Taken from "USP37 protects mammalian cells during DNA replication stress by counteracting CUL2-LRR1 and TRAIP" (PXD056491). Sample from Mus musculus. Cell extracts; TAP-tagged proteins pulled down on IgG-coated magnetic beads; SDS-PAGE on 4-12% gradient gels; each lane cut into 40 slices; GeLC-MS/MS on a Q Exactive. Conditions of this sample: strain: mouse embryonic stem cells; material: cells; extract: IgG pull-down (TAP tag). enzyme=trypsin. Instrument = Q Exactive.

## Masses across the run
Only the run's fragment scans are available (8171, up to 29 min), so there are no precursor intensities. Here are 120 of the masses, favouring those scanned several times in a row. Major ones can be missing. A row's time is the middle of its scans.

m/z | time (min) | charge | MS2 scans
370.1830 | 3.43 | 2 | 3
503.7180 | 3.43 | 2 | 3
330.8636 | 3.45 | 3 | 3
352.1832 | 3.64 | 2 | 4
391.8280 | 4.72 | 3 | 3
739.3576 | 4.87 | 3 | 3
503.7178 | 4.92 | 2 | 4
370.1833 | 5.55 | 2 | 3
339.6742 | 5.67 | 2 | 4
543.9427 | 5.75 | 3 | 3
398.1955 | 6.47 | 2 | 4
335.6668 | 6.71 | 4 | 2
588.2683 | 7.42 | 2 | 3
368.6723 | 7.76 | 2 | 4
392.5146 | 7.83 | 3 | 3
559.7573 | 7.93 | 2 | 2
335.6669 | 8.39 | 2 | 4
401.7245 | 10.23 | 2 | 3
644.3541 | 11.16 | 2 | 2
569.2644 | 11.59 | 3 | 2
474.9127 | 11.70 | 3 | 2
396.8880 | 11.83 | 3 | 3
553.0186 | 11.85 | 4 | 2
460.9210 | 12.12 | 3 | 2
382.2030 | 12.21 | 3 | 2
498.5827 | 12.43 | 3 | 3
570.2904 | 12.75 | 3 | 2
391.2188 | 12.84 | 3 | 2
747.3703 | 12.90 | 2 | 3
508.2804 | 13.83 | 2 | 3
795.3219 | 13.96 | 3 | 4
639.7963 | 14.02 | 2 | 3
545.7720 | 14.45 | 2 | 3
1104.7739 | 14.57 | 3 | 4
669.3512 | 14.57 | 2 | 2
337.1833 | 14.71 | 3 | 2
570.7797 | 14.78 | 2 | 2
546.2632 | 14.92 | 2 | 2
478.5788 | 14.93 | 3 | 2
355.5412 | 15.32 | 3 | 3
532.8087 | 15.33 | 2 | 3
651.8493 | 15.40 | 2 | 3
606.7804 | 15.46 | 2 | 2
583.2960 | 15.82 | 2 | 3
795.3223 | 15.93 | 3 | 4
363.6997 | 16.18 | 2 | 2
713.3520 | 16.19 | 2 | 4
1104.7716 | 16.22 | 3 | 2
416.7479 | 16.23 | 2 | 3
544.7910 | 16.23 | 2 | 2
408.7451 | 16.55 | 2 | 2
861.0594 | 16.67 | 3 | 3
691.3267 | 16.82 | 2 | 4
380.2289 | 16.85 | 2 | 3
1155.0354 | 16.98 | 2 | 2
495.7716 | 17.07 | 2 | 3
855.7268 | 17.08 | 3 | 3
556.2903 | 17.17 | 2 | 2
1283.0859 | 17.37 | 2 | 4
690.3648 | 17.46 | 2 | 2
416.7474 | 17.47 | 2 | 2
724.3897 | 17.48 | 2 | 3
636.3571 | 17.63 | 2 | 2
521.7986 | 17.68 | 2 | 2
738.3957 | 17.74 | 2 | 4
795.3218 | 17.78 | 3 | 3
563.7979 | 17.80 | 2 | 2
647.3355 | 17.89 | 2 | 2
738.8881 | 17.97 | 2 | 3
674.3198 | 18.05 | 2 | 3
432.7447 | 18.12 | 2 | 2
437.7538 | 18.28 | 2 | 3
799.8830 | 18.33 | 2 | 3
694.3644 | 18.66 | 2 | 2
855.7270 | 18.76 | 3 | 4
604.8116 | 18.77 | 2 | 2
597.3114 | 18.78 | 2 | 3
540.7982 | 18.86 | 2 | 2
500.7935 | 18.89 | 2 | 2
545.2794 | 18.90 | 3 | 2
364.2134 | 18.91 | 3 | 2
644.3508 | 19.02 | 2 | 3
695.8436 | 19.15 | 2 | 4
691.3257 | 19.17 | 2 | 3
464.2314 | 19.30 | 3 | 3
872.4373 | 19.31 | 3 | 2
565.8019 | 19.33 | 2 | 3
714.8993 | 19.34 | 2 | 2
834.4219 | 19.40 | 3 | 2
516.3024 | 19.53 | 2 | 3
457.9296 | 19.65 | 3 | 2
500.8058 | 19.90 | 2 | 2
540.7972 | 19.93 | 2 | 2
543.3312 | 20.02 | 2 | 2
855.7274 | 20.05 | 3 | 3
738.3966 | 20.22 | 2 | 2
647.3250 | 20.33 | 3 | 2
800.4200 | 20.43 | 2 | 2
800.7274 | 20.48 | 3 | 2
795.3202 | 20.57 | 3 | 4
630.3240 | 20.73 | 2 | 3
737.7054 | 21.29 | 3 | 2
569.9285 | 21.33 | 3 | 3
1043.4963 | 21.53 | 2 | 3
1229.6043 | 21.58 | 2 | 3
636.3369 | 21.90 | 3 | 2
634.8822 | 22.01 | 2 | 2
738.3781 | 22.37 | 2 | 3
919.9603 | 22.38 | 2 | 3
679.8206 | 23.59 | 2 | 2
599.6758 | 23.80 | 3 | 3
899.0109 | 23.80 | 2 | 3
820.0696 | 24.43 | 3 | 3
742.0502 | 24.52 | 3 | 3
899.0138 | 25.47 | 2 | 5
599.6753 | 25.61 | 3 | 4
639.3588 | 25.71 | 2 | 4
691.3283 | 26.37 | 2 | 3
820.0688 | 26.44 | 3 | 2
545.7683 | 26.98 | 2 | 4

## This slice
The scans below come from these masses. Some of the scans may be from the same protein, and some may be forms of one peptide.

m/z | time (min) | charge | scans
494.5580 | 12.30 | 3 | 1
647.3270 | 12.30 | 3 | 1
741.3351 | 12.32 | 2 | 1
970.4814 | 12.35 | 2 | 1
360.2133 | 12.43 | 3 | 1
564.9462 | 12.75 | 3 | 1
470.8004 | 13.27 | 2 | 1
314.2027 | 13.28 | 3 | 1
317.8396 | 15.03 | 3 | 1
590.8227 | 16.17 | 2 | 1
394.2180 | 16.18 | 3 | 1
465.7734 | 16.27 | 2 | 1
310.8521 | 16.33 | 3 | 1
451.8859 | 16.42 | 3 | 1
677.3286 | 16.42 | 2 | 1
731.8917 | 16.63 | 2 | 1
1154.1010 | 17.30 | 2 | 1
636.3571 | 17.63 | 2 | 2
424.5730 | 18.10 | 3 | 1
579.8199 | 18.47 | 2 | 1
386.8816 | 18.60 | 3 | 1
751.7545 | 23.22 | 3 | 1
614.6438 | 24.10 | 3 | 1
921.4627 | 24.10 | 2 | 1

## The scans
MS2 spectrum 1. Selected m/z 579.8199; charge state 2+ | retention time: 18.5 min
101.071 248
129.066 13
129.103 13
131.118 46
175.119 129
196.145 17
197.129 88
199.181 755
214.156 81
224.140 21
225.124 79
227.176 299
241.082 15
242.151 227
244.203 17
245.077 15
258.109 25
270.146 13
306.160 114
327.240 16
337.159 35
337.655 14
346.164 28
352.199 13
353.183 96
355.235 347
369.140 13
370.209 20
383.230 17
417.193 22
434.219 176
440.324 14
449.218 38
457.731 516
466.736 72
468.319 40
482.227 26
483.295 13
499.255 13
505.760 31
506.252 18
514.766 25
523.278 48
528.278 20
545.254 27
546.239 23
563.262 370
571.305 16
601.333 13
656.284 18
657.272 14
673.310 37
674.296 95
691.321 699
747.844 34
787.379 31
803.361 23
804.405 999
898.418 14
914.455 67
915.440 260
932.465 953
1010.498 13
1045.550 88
Peak labels: immonium Q at 101.071; y1+ at 175.119; a2+ at 199.181; internal-LQ-CO at 214.156; b2+ at 227.176; internal-LQ at 242.151; internal-QE at 258.109; y2+ at 306.160; a3+ at 327.240; y5-H2O++ at 337.159; y5-NH3++ at 337.655; y5++ at 346.164; b3+ at 355.235; internal-QLQ at 370.209; y3-NH3+ at 417.193; y3+ at 434.219; a4+ at 440.324; y7-H2O++ at 457.731; y7++ at 466.736; b4+ at 468.319; internal-LQLQ at 483.295; internal-QLQE at 499.255; y8-NH3++ at 514.766; y8++ at 523.278; y4-H2O+ at 545.254; y4-NH3+ at 546.239; y4+ at 563.262; precursor-NH3++ at 571.305; y5-H2O+ at 673.310; y5-NH3+ at 674.296; y5+ at 691.321; y6-NH3+ at 787.379; y6+ at 804.405; y7-H2O+ at 914.455; y7-NH3+ at 915.440; y7+ at 932.465; y8+ at 1045.550
Proposed peptide: LLQLQEQMR [99%]
Source protein: Desmoplakin (Dsp, E9Q557)

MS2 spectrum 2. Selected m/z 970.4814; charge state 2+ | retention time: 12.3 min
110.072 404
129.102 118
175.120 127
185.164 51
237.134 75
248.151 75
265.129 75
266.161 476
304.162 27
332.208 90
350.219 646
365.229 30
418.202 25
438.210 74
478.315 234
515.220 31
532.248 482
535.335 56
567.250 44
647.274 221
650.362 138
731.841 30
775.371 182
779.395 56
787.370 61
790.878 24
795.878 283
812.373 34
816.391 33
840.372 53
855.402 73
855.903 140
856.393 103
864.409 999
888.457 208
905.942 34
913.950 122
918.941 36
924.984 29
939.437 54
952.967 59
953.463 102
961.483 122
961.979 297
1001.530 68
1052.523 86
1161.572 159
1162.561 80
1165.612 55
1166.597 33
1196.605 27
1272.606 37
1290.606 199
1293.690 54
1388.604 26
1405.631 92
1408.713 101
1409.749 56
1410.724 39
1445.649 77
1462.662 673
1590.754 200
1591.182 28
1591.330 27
Peak labels: immonium H at 110.072; y1+ at 175.120; a2+ at 185.164; internal-VH at 237.134; internal-HK at 266.161; y2+ at 304.162; b3-H2O+ at 332.208; b3+ at 350.219; internal-VHK at 365.229; y3+ at 418.202; internal-HKGD at 438.210; b4+ at 478.315; y4-NH3+ at 515.220; y4+ at 532.248; b5+ at 535.335; y5+ at 647.274; b6+ at 650.362; y12++ at 731.841; y6+ at 775.371; b7+ at 779.395; y13-NH3++ at 787.370; y13++ at 795.878; y14-H2O++ at 855.402; y14-NH3++ at 855.903; y14++ at 864.409; y7+ at 888.457; y15++ at 913.950; b8+ at 939.437; precursor-H2O++ at 961.483; precursor-NH3++ at 961.979; y8+ at 1001.530; b9+ at 1052.523; y9+ at 1161.572; b10+ at 1165.612; y10-H2O+ at 1272.606; y10+ at 1290.606; b11+ at 1293.690; y11-NH3+ at 1388.604; y11+ at 1405.631; b12+ at 1408.713; y12-NH3+ at 1445.649; y12+ at 1462.662; y13+ at 1590.754
Proposed peptide: IVHKGDEC(cam)ILKDNNER [99%]
Source protein: Desmoplakin (Dsp, E9Q557)

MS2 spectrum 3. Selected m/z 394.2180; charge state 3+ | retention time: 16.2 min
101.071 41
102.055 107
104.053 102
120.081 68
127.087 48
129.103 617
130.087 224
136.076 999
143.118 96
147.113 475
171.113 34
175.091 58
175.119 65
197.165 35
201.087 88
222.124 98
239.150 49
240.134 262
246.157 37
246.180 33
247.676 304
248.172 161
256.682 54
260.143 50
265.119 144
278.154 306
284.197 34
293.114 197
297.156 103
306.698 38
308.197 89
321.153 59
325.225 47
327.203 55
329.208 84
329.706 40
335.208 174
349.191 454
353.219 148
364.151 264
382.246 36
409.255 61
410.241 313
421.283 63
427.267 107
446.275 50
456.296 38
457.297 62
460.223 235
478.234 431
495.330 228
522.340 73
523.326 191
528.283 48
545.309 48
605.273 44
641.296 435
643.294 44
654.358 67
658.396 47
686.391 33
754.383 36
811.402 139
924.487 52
Peak labels: a1+ at 101.071; immonium E at 102.055; immonium M at 104.053; y1-H2O+ at 129.103; y1-NH3+ at 130.087; immonium Y at 136.076; internal-LG-CO at 143.118; y1+ at 147.113; internal-LG at 171.113; internal-EA at 201.087; b2-H2O+ at 239.150; b2-NH3+ at 240.134; y2-H2O+ at 260.143; internal-YE-CO at 265.119; y2+ at 278.154; internal-LGI at 284.197; internal-YE at 293.114; y5++ at 321.153; y3+ at 349.191; b3-NH3+ at 353.219; internal-YEA at 364.151; b4-H2O+ at 409.255; b4-NH3+ at 410.241; b4+ at 427.267; y4-H2O+ at 460.223; y4+ at 478.234; b5-H2O+ at 522.340; b5-NH3+ at 523.326; y5+ at 641.296; b6-NH3+ at 686.391; y6+ at 754.383; y7+ at 811.402; y8+ at 924.487
Proposed peptide: QKLGIYEAMK [99%]
Source protein: Desmoplakin (Dsp, E9Q557)

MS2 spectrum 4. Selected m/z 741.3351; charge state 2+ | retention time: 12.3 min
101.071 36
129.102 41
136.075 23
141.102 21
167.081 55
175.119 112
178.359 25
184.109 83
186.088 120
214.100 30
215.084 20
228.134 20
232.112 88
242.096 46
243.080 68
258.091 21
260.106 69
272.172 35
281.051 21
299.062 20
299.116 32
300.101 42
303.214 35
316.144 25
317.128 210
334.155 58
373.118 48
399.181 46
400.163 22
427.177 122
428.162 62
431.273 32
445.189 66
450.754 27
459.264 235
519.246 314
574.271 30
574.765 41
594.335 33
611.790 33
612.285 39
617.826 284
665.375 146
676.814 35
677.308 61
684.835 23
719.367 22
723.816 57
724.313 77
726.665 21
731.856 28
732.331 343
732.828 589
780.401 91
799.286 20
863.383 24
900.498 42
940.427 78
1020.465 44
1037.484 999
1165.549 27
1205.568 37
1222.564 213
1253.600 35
Peak labels: a1+ at 101.071; immonium Y at 136.075; y1+ at 175.119; internal-GQ at 186.088; a2+ at 232.112; b2-H2O+ at 242.096; b2-NH3+ at 243.080; internal-PC(cam) at 258.091; b2+ at 260.106; b3-H2O+ at 299.116; b3-NH3+ at 300.101; y2+ at 303.214; b3+ at 317.128; internal-PC(cam)D at 373.118; b4-H2O+ at 427.177; b4-NH3+ at 428.162; y3+ at 431.273; b4+ at 445.189; y8++ at 519.246; y9-H2O++ at 574.271; y9-NH3++ at 574.765; y4+ at 594.335; y10++ at 611.790; y5+ at 665.375; y11++ at 677.308; precursor-H2O++ at 732.331; precursor-NH3++ at 732.828; y6+ at 780.401; b7-H2O+ at 799.286; y7+ at 940.427; y8-NH3+ at 1020.465; y8+ at 1037.484; y9+ at 1165.549; y10+ at 1222.564
Proposed peptide: QMGQPC(cam)DAYQKR [99%]
Source protein: Desmoplakin (Dsp, E9Q557)

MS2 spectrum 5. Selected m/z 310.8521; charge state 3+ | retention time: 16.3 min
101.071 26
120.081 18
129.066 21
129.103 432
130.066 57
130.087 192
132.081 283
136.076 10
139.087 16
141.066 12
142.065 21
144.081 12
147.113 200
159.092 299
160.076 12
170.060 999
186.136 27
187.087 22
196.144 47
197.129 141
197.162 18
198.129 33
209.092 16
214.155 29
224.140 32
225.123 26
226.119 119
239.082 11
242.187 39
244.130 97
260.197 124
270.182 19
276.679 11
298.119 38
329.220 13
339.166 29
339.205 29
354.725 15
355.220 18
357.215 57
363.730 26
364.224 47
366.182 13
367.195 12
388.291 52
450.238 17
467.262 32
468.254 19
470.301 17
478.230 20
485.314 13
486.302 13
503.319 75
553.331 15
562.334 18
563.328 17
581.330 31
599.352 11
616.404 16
Peak labels: immonium Q at 101.071; y1-H2O+ at 129.103; y1-NH3+ at 130.087; y1+ at 147.113; immonium W at 159.092; y3-NH3++ at 186.136; y2-H2O+ at 242.187; y2+ at 260.197; b2-NH3+ at 298.119; internal-LDK at 357.215; y6-H2O++ at 363.730; y6-NH3++ at 364.224; y3+ at 388.291; internal-LDKI at 470.301; y4-H2O+ at 485.314; y4+ at 503.319; y5+ at 616.404
Proposed peptide: WQLDKIK [99%]
Source protein: Desmoplakin (Dsp, E9Q557)

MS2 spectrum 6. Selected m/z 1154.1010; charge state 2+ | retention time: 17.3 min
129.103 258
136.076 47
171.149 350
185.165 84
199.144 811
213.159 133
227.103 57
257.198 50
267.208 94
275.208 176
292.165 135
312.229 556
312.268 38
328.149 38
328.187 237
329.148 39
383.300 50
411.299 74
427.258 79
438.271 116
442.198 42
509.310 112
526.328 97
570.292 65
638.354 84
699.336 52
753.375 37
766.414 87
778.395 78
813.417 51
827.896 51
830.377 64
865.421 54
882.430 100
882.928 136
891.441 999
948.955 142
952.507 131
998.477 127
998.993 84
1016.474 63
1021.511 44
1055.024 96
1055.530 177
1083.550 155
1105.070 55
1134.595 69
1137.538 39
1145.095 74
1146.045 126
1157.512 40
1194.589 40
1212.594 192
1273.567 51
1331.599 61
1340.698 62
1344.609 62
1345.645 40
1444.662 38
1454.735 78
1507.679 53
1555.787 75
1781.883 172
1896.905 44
Peak labels: y1-H2O+ at 129.103; immonium Y at 136.076; a2+ at 171.149; internal-VI-CO at 185.165; b2+ at 199.144; internal-VI at 213.159; internal-PE at 227.103; y2-H2O+ at 257.198; y2+ at 275.208; internal-YK at 292.165; b3+ at 312.229; internal-PET at 328.149; internal-IVD at 328.187; internal-QEA at 329.148; a4+ at 383.300; b4+ at 411.299; internal-VIVD at 427.258; y3+ at 438.271; y4+ at 509.310; b5+ at 526.328; internal-PETNK at 570.292; y5+ at 638.354; internal-PETNKE at 699.336; y6+ at 766.414; y13++ at 778.395; y15-H2O++ at 882.430; y15-NH3++ at 882.928; y15++ at 891.441; y16++ at 948.955; y8+ at 952.507; y18++ at 1055.024; y18++ 13C at 1055.530; y9+ at 1083.550; precursor-H2O++ at 1145.095; y10-H2O+ at 1194.589; y10+ at 1212.594; y11+ at 1340.698; y12+ at 1454.735; y13+ at 1555.787; y15+ at 1781.883; y16+ at 1896.905
Proposed peptide: VVIVDPETNKEMSVQEAYKK [99%]
Source protein: Desmoplakin (Dsp, E9Q557)

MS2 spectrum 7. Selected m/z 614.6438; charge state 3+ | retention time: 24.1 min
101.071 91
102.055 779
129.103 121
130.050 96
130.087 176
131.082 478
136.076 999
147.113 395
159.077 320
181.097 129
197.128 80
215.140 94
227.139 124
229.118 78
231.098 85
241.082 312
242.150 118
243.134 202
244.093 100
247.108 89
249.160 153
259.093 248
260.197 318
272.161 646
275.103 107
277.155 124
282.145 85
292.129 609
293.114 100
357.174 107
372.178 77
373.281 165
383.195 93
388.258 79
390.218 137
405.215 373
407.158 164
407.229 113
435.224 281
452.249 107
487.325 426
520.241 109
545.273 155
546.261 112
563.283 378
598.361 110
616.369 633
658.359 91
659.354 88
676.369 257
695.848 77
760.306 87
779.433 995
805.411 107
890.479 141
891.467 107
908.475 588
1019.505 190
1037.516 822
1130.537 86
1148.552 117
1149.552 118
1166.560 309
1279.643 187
Peak labels: immonium Q at 101.071; immonium E at 102.055; y1-H2O+ at 129.103; y1-NH3+ at 130.087; a2+ at 131.082; immonium Y at 136.076; y1+ at 147.113; b2+ at 159.077; internal-LE-CO at 215.140; internal-EE-CO at 231.098; internal-EE-H2O at 241.082; internal-QL at 242.150; internal-LE at 243.134; internal-EN at 244.093; internal-IY-CO at 249.160; internal-EE at 259.093; y2+ at 260.197; b3+ at 272.161; internal-EY-H2O at 275.103; internal-IY at 277.155; internal-YQ at 292.129; internal-EY at 293.114; internal-LEE at 372.178; y3+ at 373.281; y6++ at 390.218; internal-IYQ at 405.215; internal-YEN at 407.158; a4+ at 407.229; b4+ at 435.224; y4+ at 487.325; internal-YENL at 520.241; b5-H2O+ at 545.273; b5-NH3+ at 546.261; b5+ at 563.283; y5-H2O+ at 598.361; y5+ at 616.369; b6-H2O+ at 658.359; b6+ at 676.369; y11-NH3++ at 695.848; y6+ at 779.433; b7+ at 805.411; y7+ at 908.475; y8-H2O+ at 1019.505; y8+ at 1037.516; y9-H2O+ at 1148.552; y9-H2O+ 13C at 1149.552; y9+ at 1166.560; y10+ at 1279.643
Proposed peptide: SAIYQLEEEYENLLK [99%]
Source protein: Desmoplakin (Dsp, E9Q557)

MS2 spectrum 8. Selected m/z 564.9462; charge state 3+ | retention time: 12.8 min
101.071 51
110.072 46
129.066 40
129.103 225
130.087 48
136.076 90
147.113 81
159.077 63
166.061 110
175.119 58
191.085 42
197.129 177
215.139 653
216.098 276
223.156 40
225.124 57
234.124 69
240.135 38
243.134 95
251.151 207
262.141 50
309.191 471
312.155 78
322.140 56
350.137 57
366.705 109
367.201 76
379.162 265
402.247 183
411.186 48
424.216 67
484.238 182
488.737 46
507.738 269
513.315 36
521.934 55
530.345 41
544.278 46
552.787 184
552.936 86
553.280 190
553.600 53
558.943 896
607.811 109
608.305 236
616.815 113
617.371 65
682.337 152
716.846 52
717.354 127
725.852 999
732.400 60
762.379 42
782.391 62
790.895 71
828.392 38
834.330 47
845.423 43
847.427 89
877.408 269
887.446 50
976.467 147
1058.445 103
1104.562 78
Peak labels: immonium Q at 101.071; y1+ at 175.119; a2+ at 215.139; b2-H2O+ at 225.124; b2+ at 243.134; y5++ at 309.191; b3-H2O+ at 312.155; y6++ at 366.705; y3+ at 402.247; y7++ at 424.216; y12+++ at 484.238; y8++ at 488.737; y4-NH3+ at 513.315; y13+++ at 521.934; y4+ at 530.345; y9-NH3++ at 544.278; y9++ at 552.787; precursor-H2O+++ at 558.943; y10-H2O++ at 607.811; y10-NH3++ at 608.305; y10++ at 616.815; y5+ at 617.371; y11++ at 682.337; y12-H2O++ at 716.846; b6+ at 717.354; y12++ at 725.852; y6+ at 732.400; y13++ at 782.391; b7-H2O+ at 828.392; y7+ at 847.427; y8+ at 976.467; b9-H2O+ at 1058.445; y9+ at 1104.562
Proposed peptide: EISMQKEDDSKNLR [99%]
Source protein: Desmoplakin (Dsp, E9Q557)

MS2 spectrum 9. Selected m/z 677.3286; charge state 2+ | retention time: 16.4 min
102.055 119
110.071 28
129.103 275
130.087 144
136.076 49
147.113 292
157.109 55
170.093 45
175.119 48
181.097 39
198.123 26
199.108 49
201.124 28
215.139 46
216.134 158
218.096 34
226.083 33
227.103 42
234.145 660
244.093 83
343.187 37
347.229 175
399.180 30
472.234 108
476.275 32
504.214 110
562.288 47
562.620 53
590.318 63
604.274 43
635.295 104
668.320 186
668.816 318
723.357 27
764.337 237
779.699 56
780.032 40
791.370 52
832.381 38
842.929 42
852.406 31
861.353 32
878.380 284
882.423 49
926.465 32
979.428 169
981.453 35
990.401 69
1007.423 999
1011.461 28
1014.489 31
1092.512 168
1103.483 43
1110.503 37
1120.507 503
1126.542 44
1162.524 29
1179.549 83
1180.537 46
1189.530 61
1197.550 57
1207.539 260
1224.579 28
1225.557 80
Peak labels: immonium E at 102.055; y1-H2O+ at 129.103; y1-NH3+ at 130.087; immonium Y at 136.076; y1+ at 147.113; internal-LS at 201.124; y2-H2O+ at 216.134; internal-EN-H2O at 226.083; y2+ at 234.145; internal-EN at 244.093; b2+ at 343.187; y3+ at 347.229; b3+ at 472.234; y4+ at 476.275; b7++ at 504.214; y5+ at 590.318; b9++ at 604.274; b4+ at 635.295; precursor-H2O++ at 668.320; precursor-NH3++ at 668.816; b5+ at 764.337; b6-NH3+ at 861.353; b6+ at 878.380; y7+ at 882.423; a7+ at 979.428; b7-NH3+ at 990.401; b7+ at 1007.423; y8+ at 1011.461; a8+ at 1092.512; b8-NH3+ at 1103.483; b8+ at 1120.507; a9+ at 1179.549; b9-H2O+ at 1189.530; y9+ at 1197.550; b9+ at 1207.539
Proposed peptide: RWEYENELSK [90%]
Source protein: Desmoplakin (Dsp, E9Q557)

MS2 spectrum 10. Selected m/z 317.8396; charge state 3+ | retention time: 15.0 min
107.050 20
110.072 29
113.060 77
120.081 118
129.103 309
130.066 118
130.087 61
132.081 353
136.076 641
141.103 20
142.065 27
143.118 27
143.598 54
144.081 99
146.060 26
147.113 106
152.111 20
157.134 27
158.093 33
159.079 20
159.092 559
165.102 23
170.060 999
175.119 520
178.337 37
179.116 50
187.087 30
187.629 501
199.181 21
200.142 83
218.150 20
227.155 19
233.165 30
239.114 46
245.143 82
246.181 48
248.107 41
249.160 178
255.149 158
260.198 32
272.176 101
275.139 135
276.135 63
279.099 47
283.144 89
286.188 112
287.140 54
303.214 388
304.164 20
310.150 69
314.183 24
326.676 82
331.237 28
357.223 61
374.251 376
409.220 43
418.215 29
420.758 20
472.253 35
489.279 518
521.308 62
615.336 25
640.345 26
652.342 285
Peak labels: immonium Y at 136.076; y2-NH3++ at 143.598; y2++ at 152.111; y1-NH3+ at 158.093; immonium W at 159.092; y1+ at 175.119; y3-NH3++ at 179.116; y3++ at 187.629; y4++ at 245.143; a2+ at 272.176; internal-YD at 279.099; y2-NH3+ at 286.188; y2+ at 303.214; y5++ at 326.676; y3-NH3+ at 357.223; y3+ at 374.251; y4-NH3+ at 472.253; y4+ at 489.279; y5+ at 652.342
Proposed peptide: WLYDAKR [99%]
Source protein: Desmoplakin (Dsp, E9Q557)

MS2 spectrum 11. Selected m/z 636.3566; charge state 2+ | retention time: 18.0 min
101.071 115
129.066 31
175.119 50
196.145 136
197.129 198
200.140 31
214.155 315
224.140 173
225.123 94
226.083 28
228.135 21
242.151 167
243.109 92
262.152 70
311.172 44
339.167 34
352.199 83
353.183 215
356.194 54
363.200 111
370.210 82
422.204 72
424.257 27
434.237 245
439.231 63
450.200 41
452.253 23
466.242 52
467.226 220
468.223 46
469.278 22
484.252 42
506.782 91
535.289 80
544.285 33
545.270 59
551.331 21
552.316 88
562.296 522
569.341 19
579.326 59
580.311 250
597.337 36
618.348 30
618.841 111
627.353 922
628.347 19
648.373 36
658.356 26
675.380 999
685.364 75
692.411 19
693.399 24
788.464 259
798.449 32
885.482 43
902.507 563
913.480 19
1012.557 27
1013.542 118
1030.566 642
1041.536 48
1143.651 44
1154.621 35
Peak labels: a1+ at 101.071; y1+ at 175.119; internal-NI-CO at 200.140; a2+ at 214.155; b2-H2O+ at 224.140; b2-NH3+ at 225.123; internal-NI at 228.135; b2+ at 242.151; internal-QN at 243.109; y2+ at 262.152; b3-H2O+ at 352.199; b3-NH3+ at 353.183; internal-LQN at 356.194; y3+ at 363.200; b3+ at 370.210; y4+ at 434.237; b4-H2O+ at 466.242; b4-NH3+ at 467.226; internal-LQNI at 469.278; b4+ at 484.252; y9-H2O++ at 506.782; y5-H2O+ at 544.285; y5-NH3+ at 545.270; y5+ at 562.296; a5+ at 569.341; b5-H2O+ at 579.326; b5-NH3+ at 580.311; b5+ at 597.337; precursor-H2O++ at 627.353; y6-NH3+ at 658.356; y6+ at 675.380; b6-H2O+ at 692.411; b6-NH3+ at 693.399; y7+ at 788.464; y8-NH3+ at 885.482; y8+ at 902.507; y9-H2O+ at 1012.557; y9-NH3+ at 1013.542; y9+ at 1030.566; y10+ at 1143.651
Proposed peptide: QLQNIIQATSR [99%]
Source protein: Desmoplakin (Dsp, E9Q557)

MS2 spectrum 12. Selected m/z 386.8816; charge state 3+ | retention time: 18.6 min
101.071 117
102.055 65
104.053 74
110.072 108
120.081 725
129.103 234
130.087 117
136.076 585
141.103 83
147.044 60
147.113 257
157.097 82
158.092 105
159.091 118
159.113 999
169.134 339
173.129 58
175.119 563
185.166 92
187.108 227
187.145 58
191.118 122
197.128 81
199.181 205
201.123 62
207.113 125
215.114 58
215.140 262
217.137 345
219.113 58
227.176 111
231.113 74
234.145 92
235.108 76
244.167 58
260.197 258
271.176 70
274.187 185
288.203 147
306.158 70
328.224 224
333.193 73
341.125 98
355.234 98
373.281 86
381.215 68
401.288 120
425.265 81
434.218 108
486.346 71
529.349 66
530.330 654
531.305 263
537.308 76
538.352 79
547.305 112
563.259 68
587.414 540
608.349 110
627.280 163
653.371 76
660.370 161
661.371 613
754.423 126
Same neutral mass as scan 1, at another charge and at about the same time. Recurring here: scan 1's b2+, b3+, y1+, y2+, y3+ and y4+.
Peak labels: immonium Q at 101.071; immonium E at 102.055; immonium M at 104.053; y1-NH3+ at 158.092; y1+ at 175.119; a2+ at 199.181; b2+ at 227.176; y2+ at 306.158; b3+ at 355.234; y3+ at 434.218; y4+ at 563.259
Proposed peptide: LLQLQEQMR [90%]
Source protein: Desmoplakin (Dsp, E9Q557)

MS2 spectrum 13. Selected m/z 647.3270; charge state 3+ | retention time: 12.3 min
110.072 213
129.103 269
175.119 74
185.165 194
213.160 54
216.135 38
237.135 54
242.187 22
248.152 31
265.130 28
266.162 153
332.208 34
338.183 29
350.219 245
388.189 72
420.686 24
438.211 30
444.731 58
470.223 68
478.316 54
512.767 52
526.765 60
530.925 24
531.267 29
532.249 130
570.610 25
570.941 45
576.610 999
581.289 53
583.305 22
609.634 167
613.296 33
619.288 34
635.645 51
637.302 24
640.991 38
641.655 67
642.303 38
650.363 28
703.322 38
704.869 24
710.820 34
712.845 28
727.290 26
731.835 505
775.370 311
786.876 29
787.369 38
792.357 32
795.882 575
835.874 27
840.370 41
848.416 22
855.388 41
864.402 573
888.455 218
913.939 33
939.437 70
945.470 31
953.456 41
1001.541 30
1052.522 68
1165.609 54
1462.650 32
The same neutral mass as scan 2, in a different charge state and at about the same time. The peaks in common include scan 2's y4+, y6+, y7+, y8+, y12+, y12++, y13++ and y15++.
Peak labels: immonium H at 110.072; y1+ at 175.119; a2+ at 185.165; b2+ at 213.160; internal-VH at 237.135; internal-LK at 242.187; internal-HK at 266.162; b3-H2O+ at 332.208; b3+ at 350.219; y6++ at 388.189; internal-HKGD at 438.211; y7++ at 444.731; b8++ at 470.223; b4+ at 478.316; b9++ at 526.765; y13+++ at 530.925; y4+ at 532.249; y14+++ at 576.610; y9++ at 581.289; b10++ at 583.305; y15+++ at 609.634; y10-NH3++ at 637.302; precursor-NH3+++ at 641.655; b6+ at 650.363; y11++ at 703.322; b12++ at 704.869; y12++ at 731.835; y6+ at 775.370; y13-H2O++ at 786.876; y13-NH3++ at 787.369; y13++ at 795.882; y7+ at 888.455; y15++ at 913.939; b8+ at 939.437; y8+ at 1001.541; b9+ at 1052.522; b10+ at 1165.609; y12+ at 1462.650
Proposed peptide: IVHKGDEC(cam)ILKDNNER [99%]
Source protein: Desmoplakin (Dsp, E9Q557)

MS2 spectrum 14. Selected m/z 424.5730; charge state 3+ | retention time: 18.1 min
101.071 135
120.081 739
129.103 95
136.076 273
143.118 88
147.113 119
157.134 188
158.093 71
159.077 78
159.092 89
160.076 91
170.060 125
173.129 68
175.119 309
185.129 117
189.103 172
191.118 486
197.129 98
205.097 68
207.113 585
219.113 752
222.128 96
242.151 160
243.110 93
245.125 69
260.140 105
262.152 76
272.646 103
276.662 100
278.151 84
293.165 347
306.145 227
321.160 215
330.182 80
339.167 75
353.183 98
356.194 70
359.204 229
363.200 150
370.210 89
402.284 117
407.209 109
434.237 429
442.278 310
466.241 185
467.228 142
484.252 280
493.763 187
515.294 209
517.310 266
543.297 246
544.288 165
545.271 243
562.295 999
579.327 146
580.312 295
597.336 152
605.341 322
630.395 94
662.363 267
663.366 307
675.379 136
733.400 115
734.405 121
Same neutral mass as scan 11, in a different charge state and at about the same time. Shared peaks include that scan's b4+, b5+, y1+, y2+, y3+, y4+, y5+ and y6+.
Peak labels: a1+ at 101.071; y1-NH3+ at 158.093; y1+ at 175.119; b2+ at 242.151; y2-NH3+ at 245.125; y2+ at 262.152; y5-H2O++ at 272.646; b3-NH3+ at 353.183; internal-LQN at 356.194; y3+ at 363.200; b3+ at 370.210; y4+ at 434.237; b4-H2O+ at 466.241; b4-NH3+ at 467.228; b4+ at 484.252; y5-H2O+ at 544.288; y5-NH3+ at 545.271; y5+ at 562.295; b5-H2O+ at 579.327; b5-NH3+ at 580.312; b5+ at 597.336; y6+ at 675.379
Proposed peptide: QLQNIIQATSR [99%]
Source protein: Desmoplakin (Dsp, E9Q557)

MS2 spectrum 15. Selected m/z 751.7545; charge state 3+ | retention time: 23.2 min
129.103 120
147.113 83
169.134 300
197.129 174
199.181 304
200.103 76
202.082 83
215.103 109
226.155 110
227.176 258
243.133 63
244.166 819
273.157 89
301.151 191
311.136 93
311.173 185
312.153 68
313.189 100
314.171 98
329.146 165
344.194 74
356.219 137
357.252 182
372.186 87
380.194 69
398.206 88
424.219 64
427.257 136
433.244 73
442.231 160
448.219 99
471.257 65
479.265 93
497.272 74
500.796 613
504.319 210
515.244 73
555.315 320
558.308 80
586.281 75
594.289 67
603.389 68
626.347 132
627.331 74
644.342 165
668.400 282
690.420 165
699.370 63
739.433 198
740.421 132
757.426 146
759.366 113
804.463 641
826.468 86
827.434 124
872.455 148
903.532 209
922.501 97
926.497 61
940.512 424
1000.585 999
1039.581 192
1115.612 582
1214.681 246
Peak labels: y1-H2O+ at 129.103; y1+ at 147.113; internal-PV-CO at 169.134; internal-PV at 197.129; a2+ at 199.181; internal-AQ at 200.103; internal-NS at 202.082; internal-VD at 215.103; y2-H2O+ at 226.155; b2+ at 227.176; internal-LE at 243.133; y2+ at 244.166; internal-VNS at 301.151; internal-EAQ-H2O at 311.136; internal-PVN at 311.173; internal-VDP at 312.153; internal-AQL at 313.189; internal-LEA at 314.171; internal-EAQ at 329.146; b3+ at 356.219; y3+ at 357.252; internal-PVNS at 398.206; b4+ at 427.257; internal-LEAQ at 442.231; internal-NSVF at 448.219; internal-PVNSV at 497.272; y9++ at 500.796; y4+ at 504.319; b5+ at 555.315; y10++ at 558.308; y5+ at 603.389; internal-PVNSVF at 644.342; b6+ at 668.400; y6+ at 690.420; b7+ at 739.433; y7+ at 804.463; b8+ at 826.468; y8+ at 903.532; b10-H2O+ at 922.501; b10+ at 940.512; y9+ at 1000.585; b11+ at 1039.581; y10+ at 1115.612; y11+ at 1214.681
Proposed peptide: LLEAQLASGGVVDPVNSVFLPK [50%]; alternatively LLEAQIASGGVVDPVNSVFLPK [50%]
Source protein: Desmoplakin (Dsp, E9Q557)

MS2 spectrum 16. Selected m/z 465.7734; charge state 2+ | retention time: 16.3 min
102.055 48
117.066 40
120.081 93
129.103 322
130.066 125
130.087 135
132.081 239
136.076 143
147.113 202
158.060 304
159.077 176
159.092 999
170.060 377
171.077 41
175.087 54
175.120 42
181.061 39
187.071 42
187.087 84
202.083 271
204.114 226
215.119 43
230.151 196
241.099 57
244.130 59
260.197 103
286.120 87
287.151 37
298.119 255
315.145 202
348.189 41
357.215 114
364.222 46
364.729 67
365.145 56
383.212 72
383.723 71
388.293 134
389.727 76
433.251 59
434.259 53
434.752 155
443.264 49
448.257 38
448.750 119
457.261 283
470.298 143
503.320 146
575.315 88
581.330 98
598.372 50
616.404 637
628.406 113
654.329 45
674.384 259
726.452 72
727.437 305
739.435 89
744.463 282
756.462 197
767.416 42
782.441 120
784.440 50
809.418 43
Same neutral mass as scan 5, in a different charge state and at about the same time. Recurring here: scan 5's y1+, y2+, y3+, y4+ and y5+.
Peak labels: y1-H2O+ at 129.103; y1-NH3+ at 130.087; y1+ at 147.113; immonium W at 159.092; internal-DK at 244.130; y2+ at 260.197; a2+ at 287.151; b2-NH3+ at 298.119; b2+ at 315.145; internal-LDK at 357.215; y6-NH3++ at 364.222; y3+ at 388.293; precursor-NH3++ at 457.261; internal-LDKI at 470.298; y4+ at 503.320; y5+ at 616.404; b5-NH3+ at 654.329; y6-H2O+ at 726.452; y6-NH3+ at 727.437; y6+ at 744.463; b6-NH3+ at 767.416; b6+ at 784.440
Proposed peptide: WQLDKIK [99%]
Source protein: Desmoplakin (Dsp, E9Q557)

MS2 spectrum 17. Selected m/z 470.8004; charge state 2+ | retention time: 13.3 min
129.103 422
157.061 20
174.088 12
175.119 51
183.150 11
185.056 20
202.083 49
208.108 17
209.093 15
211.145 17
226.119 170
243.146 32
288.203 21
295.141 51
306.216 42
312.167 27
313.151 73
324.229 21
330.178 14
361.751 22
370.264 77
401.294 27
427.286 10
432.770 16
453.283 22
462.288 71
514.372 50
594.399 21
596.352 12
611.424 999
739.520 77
Peak labels: a2+ at 174.088; y1+ at 175.119; internal-PI-CO at 183.150; b2-NH3+ at 185.056; b2+ at 202.083; internal-PI at 211.145; internal-NK at 243.146; y2+ at 288.203; y5++ at 306.216; b3-H2O+ at 312.167; b3-NH3+ at 313.151; internal-PII at 324.229; b3+ at 330.178; y6-NH3++ at 361.751; y6++ at 370.264; y7++ at 427.286; internal-NKPI at 453.283; precursor-NH3++ at 462.288; y4+ at 514.372; y5-NH3+ at 594.399; y5+ at 611.424; y6+ at 739.520
Proposed peptide: SNKPIILR [99%]
Source protein: Desmoplakin (Dsp, E9Q557)

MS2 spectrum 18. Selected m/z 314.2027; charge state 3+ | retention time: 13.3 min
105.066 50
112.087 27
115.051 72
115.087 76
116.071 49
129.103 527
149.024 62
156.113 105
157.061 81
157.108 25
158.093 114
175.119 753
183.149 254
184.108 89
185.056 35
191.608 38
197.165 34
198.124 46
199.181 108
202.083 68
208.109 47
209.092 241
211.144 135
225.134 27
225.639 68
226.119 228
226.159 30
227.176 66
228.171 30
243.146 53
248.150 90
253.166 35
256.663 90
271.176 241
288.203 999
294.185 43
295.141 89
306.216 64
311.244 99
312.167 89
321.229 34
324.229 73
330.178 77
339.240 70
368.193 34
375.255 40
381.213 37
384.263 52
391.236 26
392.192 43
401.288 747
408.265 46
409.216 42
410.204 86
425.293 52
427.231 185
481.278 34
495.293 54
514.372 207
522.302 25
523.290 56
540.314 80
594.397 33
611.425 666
The same neutral mass as scan 17, in a different charge state and at about the same time. Shared peaks include that scan's b2+, b3+, y1+, y2+, y4+, y5+ and y5++.
Peak labels: immonium R-NH3 at 112.087; y1-H2O+ at 157.108; y1-NH3+ at 158.093; y1+ at 175.119; internal-PI-CO at 183.149; b2-NH3+ at 185.056; internal-II-CO at 199.181; b2+ at 202.083; internal-PI at 211.144; internal-II at 227.176; internal-NK at 243.146; y2-NH3+ at 271.176; y2+ at 288.203; y5++ at 306.216; b3-H2O+ at 312.167; internal-PII at 324.229; b3+ at 330.178; internal-KPI at 339.240; y3-NH3+ at 384.263; y3+ at 401.288; b4-H2O+ at 409.216; b4-NH3+ at 410.204; b4+ at 427.231; y4+ at 514.372; b5-H2O+ at 522.302; b5-NH3+ at 523.290; b5+ at 540.314; y5-NH3+ at 594.397; y5+ at 611.425
Proposed peptide: SNKPIILR [99%]
Source protein: Desmoplakin (Dsp, E9Q557)

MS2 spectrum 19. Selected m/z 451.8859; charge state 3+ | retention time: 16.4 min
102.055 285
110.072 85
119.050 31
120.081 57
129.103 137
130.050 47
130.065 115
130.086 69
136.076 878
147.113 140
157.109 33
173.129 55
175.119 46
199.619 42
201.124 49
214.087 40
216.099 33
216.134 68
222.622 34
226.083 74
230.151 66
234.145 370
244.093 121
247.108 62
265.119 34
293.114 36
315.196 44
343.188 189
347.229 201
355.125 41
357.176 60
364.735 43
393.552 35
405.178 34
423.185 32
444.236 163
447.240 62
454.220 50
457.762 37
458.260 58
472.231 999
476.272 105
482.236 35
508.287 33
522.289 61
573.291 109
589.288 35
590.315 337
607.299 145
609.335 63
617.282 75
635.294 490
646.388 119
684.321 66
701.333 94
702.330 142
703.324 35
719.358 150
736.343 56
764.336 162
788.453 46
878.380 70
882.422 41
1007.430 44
The same neutral mass as scan 9, in a different charge state and at about the same time. Shared peaks include that scan's b6+, b7+, y1+, y2+, y3+, y4+, y5+ and y7+.
Peak labels: immonium E at 102.055; y1-H2O+ at 129.103; y1-NH3+ at 130.086; immonium Y at 136.076; y1+ at 147.113; internal-LS-CO at 173.129; internal-LS at 201.124; internal-EN-CO at 216.099; y2-H2O+ at 216.134; internal-EN-H2O at 226.083; y2+ at 234.145; internal-EN at 244.093; internal-EY-CO at 265.119; internal-EY at 293.114; a2+ at 315.196; b2+ at 343.188; y3+ at 347.229; internal-NEL at 357.176; a3+ at 444.236; b3-H2O+ at 454.220; y4-H2O+ at 458.260; b3+ at 472.231; y4+ at 476.272; y5-NH3+ at 573.291; y5+ at 590.315; a4+ at 607.299; b4-H2O+ at 617.282; b4+ at 635.294; y6-NH3+ at 702.330; y6+ at 719.358; a5+ at 736.343; b5+ at 764.336; b6+ at 878.380; y7+ at 882.422; b7+ at 1007.430
Proposed peptide: RWEYENELSK [99%]
Source protein: Desmoplakin (Dsp, E9Q557)

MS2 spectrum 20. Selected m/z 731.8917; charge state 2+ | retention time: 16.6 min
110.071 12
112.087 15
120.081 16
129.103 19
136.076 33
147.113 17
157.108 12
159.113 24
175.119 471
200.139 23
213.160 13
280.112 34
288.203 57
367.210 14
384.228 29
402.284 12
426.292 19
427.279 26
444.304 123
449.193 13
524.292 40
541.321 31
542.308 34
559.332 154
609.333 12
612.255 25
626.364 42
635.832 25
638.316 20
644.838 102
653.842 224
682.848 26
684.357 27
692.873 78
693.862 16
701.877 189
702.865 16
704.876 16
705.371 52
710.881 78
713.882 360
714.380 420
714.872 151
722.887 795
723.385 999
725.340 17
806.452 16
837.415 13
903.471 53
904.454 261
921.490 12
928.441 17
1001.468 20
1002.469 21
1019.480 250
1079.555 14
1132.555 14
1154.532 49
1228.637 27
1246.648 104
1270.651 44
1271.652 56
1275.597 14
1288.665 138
Peak labels: immonium R-NH3 at 112.087; immonium Y at 136.076; y1-H2O+ at 157.108; y1+ at 175.119; a2+ at 200.139; b3-NH3+ at 367.210; y3-H2O+ at 426.292; y3-NH3+ at 427.279; y3+ at 444.304; y4-H2O+ at 541.321; y4-NH3+ at 542.308; y4+ at 559.332; b5-NH3+ at 609.333; b5+ at 626.364; b10-H2O++ at 635.832; b10++ at 644.838; precursor-H2O++ at 722.887; precursor-NH3++ at 723.385; y6+ at 837.415; b7+ at 904.454; b8-H2O+ at 1001.468; b8-H2O+ 13C at 1002.469; b8+ at 1019.480; y8+ at 1079.555; b9+ at 1132.555; b10-H2O+ at 1270.651; b10-NH3+ at 1271.652; b10+ at 1288.665
Proposed peptide: NLRLEYDDLRR [99%]
Source protein: Desmoplakin (Dsp, E9Q557)

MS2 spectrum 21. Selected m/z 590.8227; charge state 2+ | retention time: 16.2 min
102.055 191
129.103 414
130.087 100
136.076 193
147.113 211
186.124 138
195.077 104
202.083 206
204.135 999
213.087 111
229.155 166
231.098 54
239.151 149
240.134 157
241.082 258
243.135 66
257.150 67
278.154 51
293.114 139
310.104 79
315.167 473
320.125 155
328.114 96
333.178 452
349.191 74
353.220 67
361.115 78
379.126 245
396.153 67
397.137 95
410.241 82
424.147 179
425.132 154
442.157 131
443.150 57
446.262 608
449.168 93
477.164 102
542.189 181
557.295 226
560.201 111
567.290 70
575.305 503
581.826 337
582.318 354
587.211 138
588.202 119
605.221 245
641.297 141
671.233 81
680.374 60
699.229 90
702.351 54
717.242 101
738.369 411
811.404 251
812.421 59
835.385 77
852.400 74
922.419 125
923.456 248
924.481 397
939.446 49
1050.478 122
The same neutral mass as scan 3, at another charge and at about the same time. Recurring here: scan 3's y1+, y2+, y3+, y5+, y7+ and y8+.
Peak labels: immonium E at 102.055; y1-H2O+ at 129.103; y1-NH3+ at 130.087; immonium Y at 136.076; y1+ at 147.113; b2-H2O+ at 239.151; b2-NH3+ at 240.134; y2+ at 278.154; y3+ at 349.191; b3-NH3+ at 353.220; b4-NH3+ at 410.241; y5+ at 641.297; y7+ at 811.404; y8+ at 924.481
Proposed peptide: QKLGIYEAMK [99%]
Source protein: Desmoplakin (Dsp, E9Q557)

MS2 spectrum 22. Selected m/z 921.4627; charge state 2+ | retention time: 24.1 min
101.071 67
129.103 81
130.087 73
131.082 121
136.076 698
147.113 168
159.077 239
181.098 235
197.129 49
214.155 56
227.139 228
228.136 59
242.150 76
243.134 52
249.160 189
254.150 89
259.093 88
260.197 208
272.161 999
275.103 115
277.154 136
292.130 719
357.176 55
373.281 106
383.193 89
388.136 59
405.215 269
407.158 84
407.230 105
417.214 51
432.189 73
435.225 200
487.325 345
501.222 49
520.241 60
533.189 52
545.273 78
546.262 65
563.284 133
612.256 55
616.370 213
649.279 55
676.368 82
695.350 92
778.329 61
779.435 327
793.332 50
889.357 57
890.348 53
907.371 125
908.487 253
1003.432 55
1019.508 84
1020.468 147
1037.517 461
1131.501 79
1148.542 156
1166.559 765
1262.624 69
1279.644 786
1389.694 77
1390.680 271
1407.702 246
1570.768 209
The same neutral mass as scan 7, in a different charge state and at about the same time. Recurring here: scan 7's y2+, y3+, y4+, y5+, y6+, y8+, y9+ and y10+.
Peak labels: immonium Q at 101.071; y1-H2O+ at 129.103; y1-NH3+ at 130.087; a2+ at 131.082; immonium Y at 136.076; y1+ at 147.113; b2+ at 159.077; internal-QL-CO at 214.155; internal-NL at 228.136; internal-QL at 242.150; internal-LE at 243.134; internal-IY-CO at 249.160; b3-H2O+ at 254.150; internal-EE at 259.093; y2+ at 260.197; b3+ at 272.161; internal-IY at 277.154; internal-YQ at 292.130; internal-ENL at 357.176; y3+ at 373.281; internal-EEE at 388.136; internal-IYQ at 405.215; internal-YEN at 407.158; a4+ at 407.230; b4-H2O+ at 417.214; b4+ at 435.225; y4+ at 487.325; internal-LEEE at 501.222; internal-YENL at 520.241; b5-H2O+ at 545.273; b5-NH3+ at 546.262; b5+ at 563.284; y5+ at 616.370; b6+ at 676.368; y11-H2O++ at 695.350; y6+ at 779.435; y8-H2O+ at 1019.508; y8+ at 1037.517; y9-H2O+ at 1148.542; y9+ at 1166.559; y10-NH3+ at 1262.624; y10+ at 1279.644; y11-H2O+ at 1389.694; y11-NH3+ at 1390.680; y11+ at 1407.702; y12+ at 1570.768
Proposed peptide: SAIYQLEEEYENLLK [99%]
Source protein: Desmoplakin (Dsp, E9Q557)

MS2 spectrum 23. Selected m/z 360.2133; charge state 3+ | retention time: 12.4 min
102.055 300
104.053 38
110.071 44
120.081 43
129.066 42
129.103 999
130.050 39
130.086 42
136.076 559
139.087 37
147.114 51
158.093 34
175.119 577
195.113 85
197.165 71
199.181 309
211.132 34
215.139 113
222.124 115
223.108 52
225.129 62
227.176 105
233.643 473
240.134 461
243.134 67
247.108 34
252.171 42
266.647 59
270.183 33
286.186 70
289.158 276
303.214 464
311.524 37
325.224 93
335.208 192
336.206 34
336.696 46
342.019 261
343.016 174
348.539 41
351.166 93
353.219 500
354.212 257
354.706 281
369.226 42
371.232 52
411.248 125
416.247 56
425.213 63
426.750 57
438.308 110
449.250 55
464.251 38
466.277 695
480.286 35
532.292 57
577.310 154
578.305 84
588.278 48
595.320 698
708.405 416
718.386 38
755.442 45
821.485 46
Peak labels: a1+ at 102.055; immonium Y at 136.076; y1-NH3+ at 158.093; y1+ at 175.119; internal-II-CO at 199.181; internal-IE-CO at 215.139; y3-NH3++ at 225.129; internal-II at 227.176; y3++ at 233.643; b2-H2O+ at 240.134; internal-IE at 243.134; y2-NH3+ at 286.186; y4-H2O++ at 289.158; y2+ at 303.214; b3-H2O+ at 353.219; precursor-H2O+++ at 354.212; y5++ at 354.706; b3+ at 371.232; y6++ at 411.248; y3-NH3+ at 449.250; y3+ at 466.277; y4-H2O+ at 577.310; y4+ at 595.320; y5+ at 708.405; y6+ at 821.485
Proposed peptide: EKIIEYKR [50%]; alternatively EKILEYKR [50%]
Source protein: Desmoplakin (Dsp, E9Q557)

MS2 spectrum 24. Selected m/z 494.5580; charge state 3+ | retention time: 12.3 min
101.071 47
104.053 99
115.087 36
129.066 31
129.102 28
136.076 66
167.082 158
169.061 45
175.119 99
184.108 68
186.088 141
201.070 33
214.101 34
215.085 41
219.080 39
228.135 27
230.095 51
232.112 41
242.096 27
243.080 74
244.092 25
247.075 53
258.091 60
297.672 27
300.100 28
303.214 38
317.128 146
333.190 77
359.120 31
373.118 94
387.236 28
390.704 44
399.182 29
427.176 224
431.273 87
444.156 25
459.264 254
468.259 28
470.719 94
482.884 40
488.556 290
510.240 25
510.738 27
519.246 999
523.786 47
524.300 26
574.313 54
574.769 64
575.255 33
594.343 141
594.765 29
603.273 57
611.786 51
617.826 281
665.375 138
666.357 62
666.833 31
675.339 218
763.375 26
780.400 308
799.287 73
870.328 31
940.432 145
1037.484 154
Same neutral mass as scan 4, at another charge and at about the same time. The peaks in common include that scan's y2+, y3+, y5+, y6+, y7+, y8+, y8++ and y10++.
Peak labels: a1+ at 101.071; immonium M at 104.053; immonium Y at 136.076; y1+ at 175.119; internal-GQ at 186.088; internal-PC(cam)-CO at 230.095; a2+ at 232.112; b2-H2O+ at 242.096; b2-NH3+ at 243.080; internal-PC(cam) at 258.091; y4++ at 297.672; b3-NH3+ at 300.100; y2+ at 303.214; b3+ at 317.128; y5++ at 333.190; internal-PC(cam)D at 373.118; y6++ at 390.704; b4-H2O+ at 427.176; y3+ at 431.273; internal-PC(cam)DA at 444.156; y7++ at 470.719; precursor-H2O+++ at 488.556; y8-H2O++ at 510.240; y8-NH3++ at 510.738; y8++ at 519.246; y10-NH3++ at 603.273; y10++ at 611.786; y5+ at 665.375; y6-NH3+ at 763.375; y6+ at 780.400; b7-H2O+ at 799.287; b8-H2O+ at 870.328; y7+ at 940.432; y8+ at 1037.484
Proposed peptide: QMGQPC(cam)DAYQKR [99%]
Source protein: Desmoplakin (Dsp, E9Q557)

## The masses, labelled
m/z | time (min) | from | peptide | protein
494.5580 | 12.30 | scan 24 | QMGQPC(cam)DAYQKR | Dsp
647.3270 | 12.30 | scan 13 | IVHKGDEC(cam)ILKDNNER | Dsp
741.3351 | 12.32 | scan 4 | QMGQPC(cam)DAYQKR | Dsp
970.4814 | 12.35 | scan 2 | IVHKGDEC(cam)ILKDNNER | Dsp
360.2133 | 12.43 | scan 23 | EKIIEYKR (I or L uncertain) | Dsp
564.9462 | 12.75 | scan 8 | EISMQKEDDSKNLR | Dsp
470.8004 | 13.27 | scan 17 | SNKPIILR | Dsp
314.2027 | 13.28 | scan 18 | SNKPIILR | Dsp
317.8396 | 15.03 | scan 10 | WLYDAKR | Dsp
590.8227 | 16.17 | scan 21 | QKLGIYEAMK | Dsp
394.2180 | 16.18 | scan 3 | QKLGIYEAMK | Dsp
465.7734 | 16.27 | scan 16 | WQLDKIK | Dsp
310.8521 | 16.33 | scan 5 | WQLDKIK | Dsp
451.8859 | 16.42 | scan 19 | RWEYENELSK | Dsp
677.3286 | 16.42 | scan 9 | RWEYENELSK | Dsp
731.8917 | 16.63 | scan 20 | NLRLEYDDLRR | Dsp
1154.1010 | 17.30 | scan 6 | VVIVDPETNKEMSVQEAYKK | Dsp
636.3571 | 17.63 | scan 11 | QLQNIIQATSR | Dsp
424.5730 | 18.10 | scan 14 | QLQNIIQATSR | Dsp
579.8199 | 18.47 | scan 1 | LLQLQEQMR | Dsp
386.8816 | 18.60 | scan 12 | LLQLQEQMR | Dsp
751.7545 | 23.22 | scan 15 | LLEAQLASGGVVDPVNSVFLPK (I or L uncertain) | Dsp
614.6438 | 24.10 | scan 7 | SAIYQLEEEYENLLK | Dsp
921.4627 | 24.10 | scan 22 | SAIYQLEEEYENLLK | Dsp

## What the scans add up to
- Scans 1, 2, 3, 4, 5, 6, 7, 8, 9, 10, 11, 12, 13, 14, 15, 16, 17, 18, 19, 20, 21, 22, 23 and 24: 15 peptides of Desmoplakin (Dsp, E9Q557). These scans cover residues 142-162, 245-251, 258-272, 283-293, 438-445, 469-476, 487-502, 913-919, 1235-1248, 1353-1362, 1738-1748, 2136-2157, 2282-2291 and 2478-2497 of its 2883 residues.